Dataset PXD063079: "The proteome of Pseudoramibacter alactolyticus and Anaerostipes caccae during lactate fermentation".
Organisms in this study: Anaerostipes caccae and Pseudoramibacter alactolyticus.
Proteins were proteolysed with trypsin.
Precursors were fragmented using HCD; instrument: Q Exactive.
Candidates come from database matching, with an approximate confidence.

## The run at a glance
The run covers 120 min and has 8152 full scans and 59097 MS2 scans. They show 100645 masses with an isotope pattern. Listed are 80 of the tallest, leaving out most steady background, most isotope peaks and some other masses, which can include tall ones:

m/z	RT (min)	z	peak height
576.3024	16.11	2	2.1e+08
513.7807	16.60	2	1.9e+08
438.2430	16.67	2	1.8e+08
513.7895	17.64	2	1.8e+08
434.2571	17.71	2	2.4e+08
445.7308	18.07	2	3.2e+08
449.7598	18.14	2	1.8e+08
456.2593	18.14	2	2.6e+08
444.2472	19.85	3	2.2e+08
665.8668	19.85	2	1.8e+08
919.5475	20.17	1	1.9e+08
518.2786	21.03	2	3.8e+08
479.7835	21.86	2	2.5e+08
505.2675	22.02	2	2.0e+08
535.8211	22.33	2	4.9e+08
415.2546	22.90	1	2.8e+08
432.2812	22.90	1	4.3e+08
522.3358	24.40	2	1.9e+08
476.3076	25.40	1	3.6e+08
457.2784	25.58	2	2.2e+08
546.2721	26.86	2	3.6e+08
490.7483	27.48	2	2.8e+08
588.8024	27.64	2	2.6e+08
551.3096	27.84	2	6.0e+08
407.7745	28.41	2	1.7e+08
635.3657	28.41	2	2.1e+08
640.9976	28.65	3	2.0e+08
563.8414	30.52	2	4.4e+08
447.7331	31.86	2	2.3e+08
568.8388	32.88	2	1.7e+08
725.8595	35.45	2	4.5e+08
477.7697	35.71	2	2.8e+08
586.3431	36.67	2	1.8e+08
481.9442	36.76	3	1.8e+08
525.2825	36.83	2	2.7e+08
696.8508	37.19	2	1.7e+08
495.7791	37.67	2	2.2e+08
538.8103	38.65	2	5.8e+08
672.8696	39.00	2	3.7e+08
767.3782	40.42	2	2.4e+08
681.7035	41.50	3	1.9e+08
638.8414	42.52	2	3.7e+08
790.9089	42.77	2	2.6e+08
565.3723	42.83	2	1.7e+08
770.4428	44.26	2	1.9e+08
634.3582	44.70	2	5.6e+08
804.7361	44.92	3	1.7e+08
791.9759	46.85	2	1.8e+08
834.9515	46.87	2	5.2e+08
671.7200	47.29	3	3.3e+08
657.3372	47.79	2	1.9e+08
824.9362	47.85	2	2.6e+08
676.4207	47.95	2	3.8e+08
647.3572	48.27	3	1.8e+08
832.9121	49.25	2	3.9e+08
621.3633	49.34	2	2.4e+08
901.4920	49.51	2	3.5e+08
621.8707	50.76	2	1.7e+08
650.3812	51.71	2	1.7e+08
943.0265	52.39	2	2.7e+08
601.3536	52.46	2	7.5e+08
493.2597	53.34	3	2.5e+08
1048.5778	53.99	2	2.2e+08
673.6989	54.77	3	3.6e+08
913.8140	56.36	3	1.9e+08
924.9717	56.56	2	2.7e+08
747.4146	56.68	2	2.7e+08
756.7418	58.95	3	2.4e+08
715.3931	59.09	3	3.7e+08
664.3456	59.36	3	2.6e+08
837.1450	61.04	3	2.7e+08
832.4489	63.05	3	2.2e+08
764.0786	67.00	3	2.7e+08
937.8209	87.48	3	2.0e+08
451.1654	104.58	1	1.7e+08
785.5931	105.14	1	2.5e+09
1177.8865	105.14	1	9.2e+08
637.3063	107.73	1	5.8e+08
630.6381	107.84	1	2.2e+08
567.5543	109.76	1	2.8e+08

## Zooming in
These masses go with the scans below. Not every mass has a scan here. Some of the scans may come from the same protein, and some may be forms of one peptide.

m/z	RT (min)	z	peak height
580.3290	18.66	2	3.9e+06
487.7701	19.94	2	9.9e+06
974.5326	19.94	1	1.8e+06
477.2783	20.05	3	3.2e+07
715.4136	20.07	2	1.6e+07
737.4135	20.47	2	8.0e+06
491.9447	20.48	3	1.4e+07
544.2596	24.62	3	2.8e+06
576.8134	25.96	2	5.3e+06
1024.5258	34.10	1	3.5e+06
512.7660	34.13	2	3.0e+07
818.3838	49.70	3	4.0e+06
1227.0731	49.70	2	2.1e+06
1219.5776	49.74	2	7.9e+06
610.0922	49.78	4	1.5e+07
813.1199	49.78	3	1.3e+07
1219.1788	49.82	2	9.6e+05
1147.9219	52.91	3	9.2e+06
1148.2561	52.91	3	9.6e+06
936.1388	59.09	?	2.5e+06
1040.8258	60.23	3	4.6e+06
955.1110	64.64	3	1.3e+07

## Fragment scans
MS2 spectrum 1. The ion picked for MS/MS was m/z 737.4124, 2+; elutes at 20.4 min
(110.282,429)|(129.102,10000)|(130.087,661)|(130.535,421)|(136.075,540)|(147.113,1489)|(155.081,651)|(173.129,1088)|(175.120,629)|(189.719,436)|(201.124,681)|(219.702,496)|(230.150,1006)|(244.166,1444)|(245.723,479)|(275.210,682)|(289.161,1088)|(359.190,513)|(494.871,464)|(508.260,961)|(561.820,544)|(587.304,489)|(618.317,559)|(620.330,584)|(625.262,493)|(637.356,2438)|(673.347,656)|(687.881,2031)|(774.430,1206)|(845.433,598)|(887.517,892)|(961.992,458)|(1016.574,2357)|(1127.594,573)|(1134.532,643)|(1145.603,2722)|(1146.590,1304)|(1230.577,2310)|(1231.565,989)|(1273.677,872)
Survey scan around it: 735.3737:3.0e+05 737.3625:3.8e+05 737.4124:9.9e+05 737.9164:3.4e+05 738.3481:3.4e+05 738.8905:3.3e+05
Assignment: VTKEEIEEQLKK 0.99
Source protein: Trigger factor (tig, B0MBM3, Anaerostipes caccae)
Peak identities: {"147.113": "y1", "275.210": "y2", "774.430": "y6", "887.517": "y7", "1016.574": "y8", "1145.603": "y9", "1273.677": "y10", "637.356": "y10^2+", "687.881": "y11^2+", "201.124": "b2", "587.304": "b5", "129.102": "y1-18", "130.087": "y1-17", "1127.594": "y9-18", "173.129": "a2", "359.190": "internal TKE"}

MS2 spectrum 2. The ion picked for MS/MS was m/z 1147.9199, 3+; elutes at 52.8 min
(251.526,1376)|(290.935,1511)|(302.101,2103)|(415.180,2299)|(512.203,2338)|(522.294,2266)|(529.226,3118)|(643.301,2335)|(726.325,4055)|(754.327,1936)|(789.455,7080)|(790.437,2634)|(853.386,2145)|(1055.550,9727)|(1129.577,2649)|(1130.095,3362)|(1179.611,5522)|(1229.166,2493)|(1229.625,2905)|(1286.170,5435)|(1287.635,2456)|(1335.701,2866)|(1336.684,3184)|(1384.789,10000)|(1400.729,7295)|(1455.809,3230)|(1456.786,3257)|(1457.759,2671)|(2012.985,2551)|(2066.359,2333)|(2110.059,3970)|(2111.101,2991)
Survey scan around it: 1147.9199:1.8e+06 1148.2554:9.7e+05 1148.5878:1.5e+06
Assignment: NIGDEIEVNVTFPEQYHAPELAGKPAVFEVK isolated at M+1 0.85
Source protein: Trigger factor (tig, B0MBM3, Anaerostipes caccae)
Peak identities: {"522.294": "y4", "789.455": "y7", "1384.789": "y13", "1455.809": "y14", "1055.550": "y19^2+", "1179.611": "y21^2+", "1286.170": "y23^2+", "1335.701": "y24^2+", "1456.786": "y26^2+", "529.226": "b5", "512.203": "b5-17", "754.327": "b7-17", "853.386": "b8-17", "302.101": "internal GDE", "726.325": "internal PEQYHA"}

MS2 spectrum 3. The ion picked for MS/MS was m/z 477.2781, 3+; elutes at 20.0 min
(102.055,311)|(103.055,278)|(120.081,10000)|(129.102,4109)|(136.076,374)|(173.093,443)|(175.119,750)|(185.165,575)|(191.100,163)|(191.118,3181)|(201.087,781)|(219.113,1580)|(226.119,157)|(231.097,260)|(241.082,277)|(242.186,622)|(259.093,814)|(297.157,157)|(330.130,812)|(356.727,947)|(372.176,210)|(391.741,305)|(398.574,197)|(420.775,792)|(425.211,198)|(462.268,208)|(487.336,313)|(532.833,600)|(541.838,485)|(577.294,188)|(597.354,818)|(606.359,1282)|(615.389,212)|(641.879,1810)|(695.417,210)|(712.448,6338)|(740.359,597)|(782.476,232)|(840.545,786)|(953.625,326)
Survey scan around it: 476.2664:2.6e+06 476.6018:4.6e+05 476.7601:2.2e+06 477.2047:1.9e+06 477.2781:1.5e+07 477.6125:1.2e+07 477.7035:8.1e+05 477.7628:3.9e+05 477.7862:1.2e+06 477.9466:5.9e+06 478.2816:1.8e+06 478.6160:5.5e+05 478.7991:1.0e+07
Assignment: FAEELKPQALKR 0.99
Source protein: Trigger factor (tig, B0MBM3, Anaerostipes caccae)
Peak identities: {"175.119": "y1", "487.336": "y4", "615.389": "y5", "712.448": "y6", "356.727": "y6^2+", "840.545": "y7", "420.775": "y7^2+", "953.625": "y8", "541.838": "y9^2+", "606.359": "y10^2+", "641.879": "y11^2+", "219.113": "b2", "695.417": "y6-17", "532.833": "y9-18^2+", "597.354": "y10-18^2+", "191.118": "a2", "173.093": "internal AE-28", "201.087": "internal AE", "226.119": "internal PQ", "231.097": "internal EE-28", "241.082": "internal EE-18", "242.186": "internal LK", "259.093": "internal EE", "297.157": "internal PQA", "330.130": "internal AEE", "372.176": "internal EEL", "102.055": "imm(E)", "120.081": "imm(F)"}

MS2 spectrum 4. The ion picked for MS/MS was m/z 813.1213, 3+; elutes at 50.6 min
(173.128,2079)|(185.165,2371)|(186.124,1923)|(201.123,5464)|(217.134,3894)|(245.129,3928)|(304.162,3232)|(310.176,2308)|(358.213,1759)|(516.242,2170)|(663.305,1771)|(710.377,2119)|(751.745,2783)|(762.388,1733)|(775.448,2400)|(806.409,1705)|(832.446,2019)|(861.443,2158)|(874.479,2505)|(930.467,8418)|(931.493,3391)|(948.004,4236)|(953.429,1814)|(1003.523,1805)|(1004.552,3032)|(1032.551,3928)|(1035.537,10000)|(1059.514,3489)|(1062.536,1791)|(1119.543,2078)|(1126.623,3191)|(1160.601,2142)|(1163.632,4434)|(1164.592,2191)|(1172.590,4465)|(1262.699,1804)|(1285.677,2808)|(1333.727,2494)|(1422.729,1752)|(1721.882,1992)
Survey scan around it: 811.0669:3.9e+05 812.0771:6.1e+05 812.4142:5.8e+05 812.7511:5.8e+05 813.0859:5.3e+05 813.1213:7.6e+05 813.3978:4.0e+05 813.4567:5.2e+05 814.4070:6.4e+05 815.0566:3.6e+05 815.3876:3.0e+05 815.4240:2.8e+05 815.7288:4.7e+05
Assignment: GKPFIFTAEIAVKPEVTLGEYK 0.90
Source protein: Trigger factor (tig, B0MBM3, Anaerostipes caccae)
Peak identities: {"310.176": "y2", "710.377": "y6", "1035.537": "y9", "1163.632": "y10", "1262.699": "y11", "1333.727": "y12", "874.479": "y16^2+", "948.004": "y17^2+", "1004.552": "y18^2+", "1126.623": "y20^2+", "186.124": "b2", "358.213": "internal PFI"}

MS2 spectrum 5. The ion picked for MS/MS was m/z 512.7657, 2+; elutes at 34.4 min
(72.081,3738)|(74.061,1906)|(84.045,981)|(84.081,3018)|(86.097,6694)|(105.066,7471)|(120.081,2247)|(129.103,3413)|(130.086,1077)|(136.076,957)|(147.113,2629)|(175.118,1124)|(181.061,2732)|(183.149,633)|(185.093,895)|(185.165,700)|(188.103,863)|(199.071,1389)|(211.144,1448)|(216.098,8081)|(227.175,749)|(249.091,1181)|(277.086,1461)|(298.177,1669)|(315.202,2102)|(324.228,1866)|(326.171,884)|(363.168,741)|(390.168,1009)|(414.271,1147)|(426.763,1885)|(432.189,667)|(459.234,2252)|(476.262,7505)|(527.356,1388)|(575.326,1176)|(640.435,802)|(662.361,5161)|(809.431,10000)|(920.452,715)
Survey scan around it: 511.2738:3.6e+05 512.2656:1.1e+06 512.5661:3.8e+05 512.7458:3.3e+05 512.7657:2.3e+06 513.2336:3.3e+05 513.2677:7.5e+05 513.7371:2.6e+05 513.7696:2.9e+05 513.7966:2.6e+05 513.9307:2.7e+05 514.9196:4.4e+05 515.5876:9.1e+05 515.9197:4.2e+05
Assignment: SQFSVPGFR 0.99
Source protein: Trigger factor (tig, B0MBM3, Anaerostipes caccae)
Peak identities: {"175.118": "y1", "476.262": "y4", "575.326": "y5", "662.361": "y6", "809.431": "y7", "216.098": "b2", "363.168": "b3", "459.234": "y4-17", "199.071": "b2-17", "432.189": "b4-18", "188.103": "a2", "72.081": "imm(V)", "84.045": "imm(Q-17)", "120.081": "imm(F)"}

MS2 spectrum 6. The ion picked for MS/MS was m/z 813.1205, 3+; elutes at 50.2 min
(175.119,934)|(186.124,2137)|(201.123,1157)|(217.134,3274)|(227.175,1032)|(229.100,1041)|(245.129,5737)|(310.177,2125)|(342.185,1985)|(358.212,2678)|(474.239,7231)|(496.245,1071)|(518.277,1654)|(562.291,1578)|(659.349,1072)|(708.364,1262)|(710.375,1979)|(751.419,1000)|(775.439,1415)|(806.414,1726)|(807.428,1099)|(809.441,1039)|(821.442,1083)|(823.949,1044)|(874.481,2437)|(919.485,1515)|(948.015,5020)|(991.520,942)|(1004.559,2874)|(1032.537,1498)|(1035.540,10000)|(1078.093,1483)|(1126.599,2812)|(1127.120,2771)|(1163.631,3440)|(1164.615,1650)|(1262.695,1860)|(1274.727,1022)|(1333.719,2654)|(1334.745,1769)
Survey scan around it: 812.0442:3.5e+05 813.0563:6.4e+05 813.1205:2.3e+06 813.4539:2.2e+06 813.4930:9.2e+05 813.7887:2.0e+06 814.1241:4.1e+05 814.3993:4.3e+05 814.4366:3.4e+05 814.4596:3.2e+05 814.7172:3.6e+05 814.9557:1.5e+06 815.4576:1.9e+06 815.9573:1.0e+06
Same precursor as scan 4 and at about the same time. Shared peaks include scan 4's y9, y10, y11, y12, y16^2+, y17^2+, y18^2+ and y20^2+.
Assignment: GKPFIFTAEIAVKPEVTLGEYK 0.99
Source protein: Trigger factor (tig, B0MBM3, Anaerostipes caccae)
Peak identities: {"310.177": "y2", "496.245": "y4", "710.375": "y6", "809.441": "y7", "1035.540": "y9", "518.277": "y9^2+", "1163.631": "y10", "1262.695": "y11", "1333.719": "y12", "823.949": "y15^2+", "874.481": "y16^2+", "948.015": "y17^2+", "1004.559": "y18^2+", "1078.093": "y19^2+", "1126.599": "y20^2+", "751.419": "y20^3+", "186.124": "b2", "991.520": "b9", "1274.727": "b12", "807.428": "p-17^3+", "201.123": "internal VT", "217.134": "internal PF-28", "245.129": "internal PF", "358.212": "internal PFI"}

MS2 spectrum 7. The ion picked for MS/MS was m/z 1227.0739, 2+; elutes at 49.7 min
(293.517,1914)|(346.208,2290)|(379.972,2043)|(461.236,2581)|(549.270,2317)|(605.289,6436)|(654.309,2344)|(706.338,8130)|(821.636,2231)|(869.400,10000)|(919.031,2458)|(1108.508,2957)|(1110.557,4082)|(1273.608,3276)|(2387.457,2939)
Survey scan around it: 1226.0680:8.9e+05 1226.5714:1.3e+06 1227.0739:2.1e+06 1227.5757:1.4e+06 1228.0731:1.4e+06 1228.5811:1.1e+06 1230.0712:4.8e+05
Assignment: LSYQGLNM(+15.99)EQYLQYTGSDAQK 0.90
Source protein: Trigger factor (tig, B0MBM3, Anaerostipes caccae)
Peak identities: {"346.208": "y3", "461.236": "y4", "605.289": "y6", "706.338": "y7", "869.400": "y8", "1110.557": "y10", "1273.608": "y11", "549.270": "b5"}

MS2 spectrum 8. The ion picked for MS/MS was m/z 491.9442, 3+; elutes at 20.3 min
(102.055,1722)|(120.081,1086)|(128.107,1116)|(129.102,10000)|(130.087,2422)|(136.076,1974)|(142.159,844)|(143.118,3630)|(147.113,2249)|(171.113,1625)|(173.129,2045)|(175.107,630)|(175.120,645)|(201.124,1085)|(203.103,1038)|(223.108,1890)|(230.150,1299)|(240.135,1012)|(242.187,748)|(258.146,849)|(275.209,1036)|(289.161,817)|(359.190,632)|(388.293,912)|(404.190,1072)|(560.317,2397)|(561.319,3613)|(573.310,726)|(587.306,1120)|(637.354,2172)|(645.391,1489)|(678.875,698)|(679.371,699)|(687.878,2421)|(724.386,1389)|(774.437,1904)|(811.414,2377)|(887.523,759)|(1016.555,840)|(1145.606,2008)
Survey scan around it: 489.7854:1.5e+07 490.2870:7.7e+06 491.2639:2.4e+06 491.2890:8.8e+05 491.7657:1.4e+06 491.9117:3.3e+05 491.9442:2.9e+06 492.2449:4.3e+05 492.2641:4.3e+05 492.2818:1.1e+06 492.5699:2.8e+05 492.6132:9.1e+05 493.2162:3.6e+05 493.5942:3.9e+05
Same neutral mass as scan 1, in a different charge state and at about the same time. The peaks in common include scan 1's y1, y2, y6, y7, y8, y9, y10^2+ and y11^2+.
Assignment: VTKEEIEEQLKK 0.99
Source protein: Trigger factor (tig, B0MBM3, Anaerostipes caccae)
Peak identities: {"147.113": "y1", "275.209": "y2", "388.293": "y3", "645.391": "y5", "774.437": "y6", "887.523": "y7", "1016.555": "y8", "1145.606": "y9", "573.310": "y9^2+", "637.354": "y10^2+", "687.878": "y11^2+", "201.124": "b2", "587.306": "b5", "129.102": "y1-18", "130.087": "y1-17", "678.875": "y11-18^2+", "679.371": "y11-17^2+", "811.414": "b7-18", "173.129": "a2", "230.150": "internal TK", "240.135": "internal KE-18", "242.187": "internal LK", "258.146": "internal KE", "359.190": "internal TKE", "102.055": "imm(E)"}

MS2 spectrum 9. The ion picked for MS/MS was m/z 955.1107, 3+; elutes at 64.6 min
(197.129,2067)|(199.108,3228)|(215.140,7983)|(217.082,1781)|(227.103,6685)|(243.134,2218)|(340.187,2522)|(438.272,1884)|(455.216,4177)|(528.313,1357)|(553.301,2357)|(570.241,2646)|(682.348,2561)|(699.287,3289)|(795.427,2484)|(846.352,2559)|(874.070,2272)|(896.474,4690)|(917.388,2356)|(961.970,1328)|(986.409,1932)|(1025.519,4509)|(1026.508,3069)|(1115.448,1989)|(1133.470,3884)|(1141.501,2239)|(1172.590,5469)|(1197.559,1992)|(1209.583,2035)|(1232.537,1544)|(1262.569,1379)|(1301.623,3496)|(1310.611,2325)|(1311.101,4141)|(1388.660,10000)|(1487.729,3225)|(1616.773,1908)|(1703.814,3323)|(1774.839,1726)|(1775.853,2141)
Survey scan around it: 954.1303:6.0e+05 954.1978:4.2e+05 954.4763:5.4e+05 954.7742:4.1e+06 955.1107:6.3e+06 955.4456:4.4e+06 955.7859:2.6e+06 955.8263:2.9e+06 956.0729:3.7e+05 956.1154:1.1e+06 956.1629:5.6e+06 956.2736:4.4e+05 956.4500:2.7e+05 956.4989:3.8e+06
Assignment: ELPELDDEFASEVSEFETLEDYKK isolated at M+1 0.99
Source protein: Trigger factor (tig, B0MBM3, Anaerostipes caccae)
Peak identities: {"438.272": "y3", "553.301": "y4", "682.348": "y5", "795.427": "y6", "896.474": "y7", "1025.519": "y8", "1172.590": "y9", "1301.623": "y10", "1388.660": "y11", "1487.729": "y12", "1616.773": "y13", "1703.814": "y14", "1774.839": "y15", "1197.559": "y20^2+", "1310.611": "y22^2+", "874.070": "y22^3+", "243.134": "b2", "340.187": "b3", "1141.501": "b10-18", "215.140": "a2", "199.108": "internal PE-28", "217.082": "internal SE", "227.103": "internal PE", "455.216": "internal PELD", "570.241": "internal PELDD", "699.287": "internal PELDDE", "1775.853": "y15 isotope"}

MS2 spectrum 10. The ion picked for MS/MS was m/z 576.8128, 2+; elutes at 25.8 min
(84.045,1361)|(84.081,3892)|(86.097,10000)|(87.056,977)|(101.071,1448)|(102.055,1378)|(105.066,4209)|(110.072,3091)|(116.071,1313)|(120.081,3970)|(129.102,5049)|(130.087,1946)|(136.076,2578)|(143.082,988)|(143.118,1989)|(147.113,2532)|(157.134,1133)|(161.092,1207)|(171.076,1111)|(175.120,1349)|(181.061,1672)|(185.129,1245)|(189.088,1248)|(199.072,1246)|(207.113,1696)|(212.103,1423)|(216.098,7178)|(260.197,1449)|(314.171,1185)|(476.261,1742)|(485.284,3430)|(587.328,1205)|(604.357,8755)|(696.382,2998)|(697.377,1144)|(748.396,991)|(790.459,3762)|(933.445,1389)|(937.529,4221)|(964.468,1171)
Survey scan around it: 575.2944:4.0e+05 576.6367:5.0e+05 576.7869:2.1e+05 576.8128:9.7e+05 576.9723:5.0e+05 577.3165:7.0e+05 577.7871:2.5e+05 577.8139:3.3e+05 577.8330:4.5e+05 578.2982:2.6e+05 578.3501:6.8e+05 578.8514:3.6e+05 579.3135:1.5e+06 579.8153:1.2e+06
Relative to scan 5, the neutral mass is about 128.09 Da heavier. The peaks in common include scan 5's b2. Moved by the same mass: that scan's y4 to 604.357 (y5 here), y6 to 790.459 (y7 here), y7 to 937.529 (y8 here).
Assignment: SQFSVPGFRK 0.90
Source protein: Trigger factor (tig, B0MBM3, Anaerostipes caccae)
Peak identities: {"147.113": "y1", "604.357": "y5", "790.459": "y7", "937.529": "y8", "216.098": "b2", "129.102": "y1-18", "130.087": "y1-17", "587.328": "y5-17", "199.072": "b2-17", "84.045": "imm(Q-17)", "84.081": "imm(K-17)", "101.071": "imm(Q)", "120.081": "imm(F)"}

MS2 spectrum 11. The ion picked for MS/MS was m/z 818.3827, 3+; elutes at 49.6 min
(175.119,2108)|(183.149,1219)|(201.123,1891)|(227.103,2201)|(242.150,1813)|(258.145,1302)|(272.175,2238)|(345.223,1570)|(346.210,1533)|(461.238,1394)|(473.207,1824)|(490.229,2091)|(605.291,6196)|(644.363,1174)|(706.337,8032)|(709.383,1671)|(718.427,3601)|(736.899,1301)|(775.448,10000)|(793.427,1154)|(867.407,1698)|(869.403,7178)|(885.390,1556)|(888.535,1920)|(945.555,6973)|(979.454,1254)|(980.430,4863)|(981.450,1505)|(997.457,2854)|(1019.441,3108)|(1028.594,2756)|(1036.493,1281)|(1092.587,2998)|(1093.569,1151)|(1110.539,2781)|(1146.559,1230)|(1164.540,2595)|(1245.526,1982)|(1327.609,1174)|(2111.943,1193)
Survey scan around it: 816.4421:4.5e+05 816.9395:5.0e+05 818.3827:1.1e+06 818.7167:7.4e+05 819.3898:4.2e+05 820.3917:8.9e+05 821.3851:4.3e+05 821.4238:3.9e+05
Same neutral mass as scan 7, in a different charge state and at about the same time. The peaks in common include scan 7's y3, y4, y6, y7, y8 and y10.
Assignment: LSYQGLNM(+15.99)EQYLQYTGSDAQK 0.90
Source protein: Trigger factor (tig, B0MBM3, Anaerostipes caccae)
Peak identities: {"346.210": "y3", "461.238": "y4", "605.291": "y6", "706.337": "y7", "869.403": "y8", "997.457": "y9", "1110.539": "y10", "981.450": "y17^2+", "201.123": "b2", "258.145": "y2-17", "979.454": "y9-18", "980.430": "y9-17", "490.229": "y9-18^2+", "242.150": "internal LQ"}

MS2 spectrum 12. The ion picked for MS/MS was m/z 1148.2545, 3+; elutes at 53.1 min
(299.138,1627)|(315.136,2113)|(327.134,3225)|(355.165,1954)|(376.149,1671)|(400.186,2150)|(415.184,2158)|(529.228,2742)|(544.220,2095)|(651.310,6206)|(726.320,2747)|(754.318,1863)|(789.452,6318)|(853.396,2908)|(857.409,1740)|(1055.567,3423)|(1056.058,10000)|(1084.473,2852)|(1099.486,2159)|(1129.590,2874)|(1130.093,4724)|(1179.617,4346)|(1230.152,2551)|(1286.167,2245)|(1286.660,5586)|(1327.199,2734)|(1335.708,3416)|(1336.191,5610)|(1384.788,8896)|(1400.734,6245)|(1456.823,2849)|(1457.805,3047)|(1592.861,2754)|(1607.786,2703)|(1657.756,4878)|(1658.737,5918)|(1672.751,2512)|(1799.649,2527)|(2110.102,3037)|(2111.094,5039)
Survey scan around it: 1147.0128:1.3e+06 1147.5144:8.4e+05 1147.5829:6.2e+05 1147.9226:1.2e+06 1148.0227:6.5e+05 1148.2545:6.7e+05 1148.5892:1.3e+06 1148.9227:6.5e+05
Assignment: NIGDEIEVNVTFPEQ(+0.98)YHAPELAGKPAVFEVK isolated at M+1 0.35; else NIGDEIEVNVTFPEQYHAPELAGKPAVFEVK isolated at M+2 0.30; else NIGDEIEVN(+0.98)VTFPEQYHAPELAGKPAVFEVK isolated at M+1 0.25
Source protein: Trigger factor (tig, B0MBM3, Anaerostipes caccae)
Peak identities, taking the likeliest candidate: {"789.452": "y7", "1384.788": "y13", "1592.861": "y15", "2111.094": "y19", "1056.058": "y19^2+", "1129.590": "y20^2+", "1286.660": "y23^2+", "1336.191": "y24^2+", "1400.734": "y25^2+", "1607.786": "y29^2+", "400.186": "b4", "529.228": "b5", "1327.199": "y24-18^2+", "754.318": "b7-17", "853.396": "b8-17", "415.184": "internal IGDE", "1130.093": "y20^2+ isotope"}

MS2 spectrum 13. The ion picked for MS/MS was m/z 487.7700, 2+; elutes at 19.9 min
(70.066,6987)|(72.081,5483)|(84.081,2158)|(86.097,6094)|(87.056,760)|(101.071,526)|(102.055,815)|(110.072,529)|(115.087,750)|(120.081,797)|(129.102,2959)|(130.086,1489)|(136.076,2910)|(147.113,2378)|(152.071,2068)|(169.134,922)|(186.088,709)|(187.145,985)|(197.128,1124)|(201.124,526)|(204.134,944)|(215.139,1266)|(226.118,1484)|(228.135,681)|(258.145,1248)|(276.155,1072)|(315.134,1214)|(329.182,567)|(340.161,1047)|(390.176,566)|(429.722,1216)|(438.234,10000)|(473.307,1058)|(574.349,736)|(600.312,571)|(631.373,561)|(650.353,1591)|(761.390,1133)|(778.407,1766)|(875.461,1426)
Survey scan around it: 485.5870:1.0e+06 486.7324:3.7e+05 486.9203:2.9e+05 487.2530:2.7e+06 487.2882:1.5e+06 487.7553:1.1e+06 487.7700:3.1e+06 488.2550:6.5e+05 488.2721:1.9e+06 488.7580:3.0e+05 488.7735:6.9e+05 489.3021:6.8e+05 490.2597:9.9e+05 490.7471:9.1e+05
Assignment: VPQNFIEK 0.99
Source protein: Trigger factor (tig, B0MBM3, Anaerostipes caccae)
Peak identities: {"147.113": "y1", "276.155": "y2", "650.353": "y5", "778.407": "y6", "875.461": "y7", "438.234": "y7^2+", "197.128": "b2", "129.102": "y1-18", "130.086": "y1-17", "258.145": "y2-18", "761.390": "y6-17", "429.722": "y7-17^2+", "169.134": "a2", "226.118": "internal PQ", "340.161": "internal PQN", "390.176": "internal QNF", "600.312": "internal PQNFI", "70.066": "imm(P)", "72.081": "imm(V)", "84.081": "imm(K-17)", "86.097": "imm(L/I)", "87.056": "imm(N)", "101.071": "imm(Q)", "102.055": "imm(E)", "120.081": "imm(F)"}

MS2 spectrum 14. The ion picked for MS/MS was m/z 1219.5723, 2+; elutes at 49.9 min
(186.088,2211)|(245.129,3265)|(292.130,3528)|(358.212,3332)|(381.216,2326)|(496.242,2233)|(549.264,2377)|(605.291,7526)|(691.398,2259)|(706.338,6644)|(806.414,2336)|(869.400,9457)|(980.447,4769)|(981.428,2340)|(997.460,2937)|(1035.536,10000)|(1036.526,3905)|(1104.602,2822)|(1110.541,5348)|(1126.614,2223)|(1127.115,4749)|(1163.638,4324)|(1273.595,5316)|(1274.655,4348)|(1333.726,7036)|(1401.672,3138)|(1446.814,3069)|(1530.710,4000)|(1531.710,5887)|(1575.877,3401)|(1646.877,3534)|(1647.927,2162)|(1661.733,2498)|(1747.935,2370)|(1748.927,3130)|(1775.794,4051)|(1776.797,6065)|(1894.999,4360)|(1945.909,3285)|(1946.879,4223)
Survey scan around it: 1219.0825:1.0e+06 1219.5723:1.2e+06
Assignment: LSYQGLNMEQYLQYTGSDAQK isolated at M+1 0.95; else LSYQGLN(+0.98)MEQYLQYTGSDAQK 0.05
Source protein: Trigger factor (tig, B0MBM3, Anaerostipes caccae)
Peak identities, taking the likeliest candidate: {"605.291": "y6", "706.338": "y7", "869.400": "y8", "997.460": "y9", "1110.541": "y10", "1273.595": "y11", "1401.672": "y12", "1530.710": "y13", "1661.733": "y14", "1775.794": "y15", "1945.909": "y17", "549.264": "b5", "980.447": "y9-17", "1531.710": "y13 isotope", "1776.797": "y15 isotope"}

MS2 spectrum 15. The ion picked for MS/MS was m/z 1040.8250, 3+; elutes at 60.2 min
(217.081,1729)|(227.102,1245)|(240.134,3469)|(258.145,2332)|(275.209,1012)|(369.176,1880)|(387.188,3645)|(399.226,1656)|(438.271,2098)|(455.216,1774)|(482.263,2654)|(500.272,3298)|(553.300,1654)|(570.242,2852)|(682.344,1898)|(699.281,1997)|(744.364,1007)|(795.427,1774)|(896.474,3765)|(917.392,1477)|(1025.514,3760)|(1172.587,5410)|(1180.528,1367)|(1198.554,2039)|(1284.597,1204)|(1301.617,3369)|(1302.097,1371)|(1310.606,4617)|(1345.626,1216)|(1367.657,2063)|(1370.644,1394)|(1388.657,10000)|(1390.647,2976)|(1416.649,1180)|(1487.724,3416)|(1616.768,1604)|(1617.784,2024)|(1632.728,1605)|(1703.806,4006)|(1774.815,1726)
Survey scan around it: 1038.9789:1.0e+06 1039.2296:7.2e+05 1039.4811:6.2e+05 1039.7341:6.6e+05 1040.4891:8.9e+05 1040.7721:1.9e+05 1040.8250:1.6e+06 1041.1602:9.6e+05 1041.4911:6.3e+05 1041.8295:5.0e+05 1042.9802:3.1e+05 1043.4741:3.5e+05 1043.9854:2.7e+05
Assignment: EKELPELDDEFASEVSEFETLEDYKK isolated at M+1 0.99
Source protein: Trigger factor (tig, B0MBM3, Anaerostipes caccae)
Peak identities: {"275.209": "y2", "438.271": "y3", "553.300": "y4", "682.344": "y5", "795.427": "y6", "896.474": "y7", "1025.514": "y8", "1172.587": "y9", "1301.617": "y10", "1388.657": "y11", "1487.724": "y12", "744.364": "y12^2+", "1616.768": "y13", "1703.806": "y14", "1774.815": "y15", "1310.606": "y22^2+", "258.145": "b2", "387.188": "b3", "500.272": "b4", "1198.554": "b10", "1345.626": "b11", "1416.649": "b12", "1632.728": "b14", "1284.597": "y10-17", "1370.644": "y11-18", "1302.097": "y22-17^2+", "240.134": "b2-18", "369.176": "b3-18", "482.263": "b4-18", "1180.528": "b10-18", "217.081": "internal SE", "227.102": "internal PE", "455.216": "internal PELD", "570.242": "internal PELDD", "699.281": "internal PELDDE", "1617.784": "y13 isotope"}

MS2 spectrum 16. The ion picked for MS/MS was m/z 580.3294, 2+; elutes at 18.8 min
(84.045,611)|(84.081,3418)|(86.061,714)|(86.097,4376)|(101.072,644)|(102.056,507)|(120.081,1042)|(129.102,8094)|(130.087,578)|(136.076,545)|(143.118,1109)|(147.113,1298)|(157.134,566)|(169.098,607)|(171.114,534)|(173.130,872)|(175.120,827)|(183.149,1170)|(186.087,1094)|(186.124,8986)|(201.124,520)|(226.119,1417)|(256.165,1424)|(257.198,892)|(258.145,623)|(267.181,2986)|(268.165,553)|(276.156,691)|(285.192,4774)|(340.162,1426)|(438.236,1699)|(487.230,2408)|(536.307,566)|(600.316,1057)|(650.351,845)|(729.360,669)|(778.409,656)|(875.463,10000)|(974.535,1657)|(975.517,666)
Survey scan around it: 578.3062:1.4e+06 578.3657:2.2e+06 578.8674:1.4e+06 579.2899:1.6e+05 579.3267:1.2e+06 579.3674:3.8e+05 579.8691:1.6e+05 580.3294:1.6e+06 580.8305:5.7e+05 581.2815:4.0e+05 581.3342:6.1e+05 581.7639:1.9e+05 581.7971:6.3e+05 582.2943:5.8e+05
Against scan 13, this peptide measures about 185.12 Da heavier. Recurring here: scan 13's y1, y2, y5, y6, y7 and y7^2+.
Assignment: GKVPQNFIEK 0.99
Source protein: Trigger factor (tig, B0MBM3, Anaerostipes caccae)
Peak identities: {"147.113": "y1", "276.156": "y2", "536.307": "y4", "650.351": "y5", "778.409": "y6", "875.463": "y7", "438.236": "y7^2+", "974.535": "y8", "186.124": "b2", "285.192": "b3", "129.102": "y1-18", "130.087": "y1-17", "258.145": "y2-18", "169.098": "b2-17", "267.181": "b3-18", "268.165": "b3-17", "257.198": "a3", "226.119": "internal PQ", "340.162": "internal PQN", "487.230": "internal PQNF", "600.316": "internal PQNFI", "729.360": "internal PQNFIE", "84.045": "imm(E-18)", "84.081": "imm(K-17)", "86.097": "imm(L/I)", "101.072": "imm(Q)", "102.056": "imm(E)", "120.081": "imm(F)"}

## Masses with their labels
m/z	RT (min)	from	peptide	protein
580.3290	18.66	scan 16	GKVPQNFIEK	tig
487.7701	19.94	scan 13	VPQNFIEK	tig
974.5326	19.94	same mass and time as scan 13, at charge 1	VPQNFIEK	tig
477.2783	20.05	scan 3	FAEELKPQALKR	tig
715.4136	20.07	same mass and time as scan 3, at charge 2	FAEELKPQALKR	tig
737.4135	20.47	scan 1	VTKEEIEEQLKK	tig
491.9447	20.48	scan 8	VTKEEIEEQLKK	tig
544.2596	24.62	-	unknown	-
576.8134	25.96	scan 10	SQFSVPGFRK	tig
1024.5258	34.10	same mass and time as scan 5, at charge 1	SQFSVPGFR	tig
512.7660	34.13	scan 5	SQFSVPGFR	tig
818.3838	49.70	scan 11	LSYQGLNM(+15.99)EQYLQYTGSDAQK	tig
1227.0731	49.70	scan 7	LSYQGLNM(+15.99)EQYLQYTGSDAQK	tig
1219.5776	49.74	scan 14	LSYQGLNMEQYLQYTGSDAQK isolated at M+1	tig
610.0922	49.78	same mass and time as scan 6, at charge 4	GKPFIFTAEIAVKPEVTLGEYK	tig
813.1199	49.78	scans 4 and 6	GKPFIFTAEIAVKPEVTLGEYK	tig
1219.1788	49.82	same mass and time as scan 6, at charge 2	GKPFIFTAEIAVKPEVTLGEYK	tig
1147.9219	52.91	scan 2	NIGDEIEVNVTFPEQYHAPELAGKPAVFEVK isolated at M+1	tig
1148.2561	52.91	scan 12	NIGDEIEVNVTFPEQ(+0.98)YHAPELAGKPAVFEVK isolated at M+1 (uncertain)	tig
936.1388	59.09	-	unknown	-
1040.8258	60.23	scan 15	EKELPELDDEFASEVSEFETLEDYKK isolated at M+1	tig
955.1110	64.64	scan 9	ELPELDDEFASEVSEFETLEDYKK isolated at M+1	tig

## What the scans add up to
- Scans 1, 2, 3, 4, 5, 6, 7, 8, 9, 10, 11, 12, 13, 14, 15 and 16: 11 peptides of Trigger factor (tig, B0MBM3, Anaerostipes caccae). These scans cover residues 37-56, 101-122, 133-144, 208-238, 244-269 and 323-355 of its 428 residues.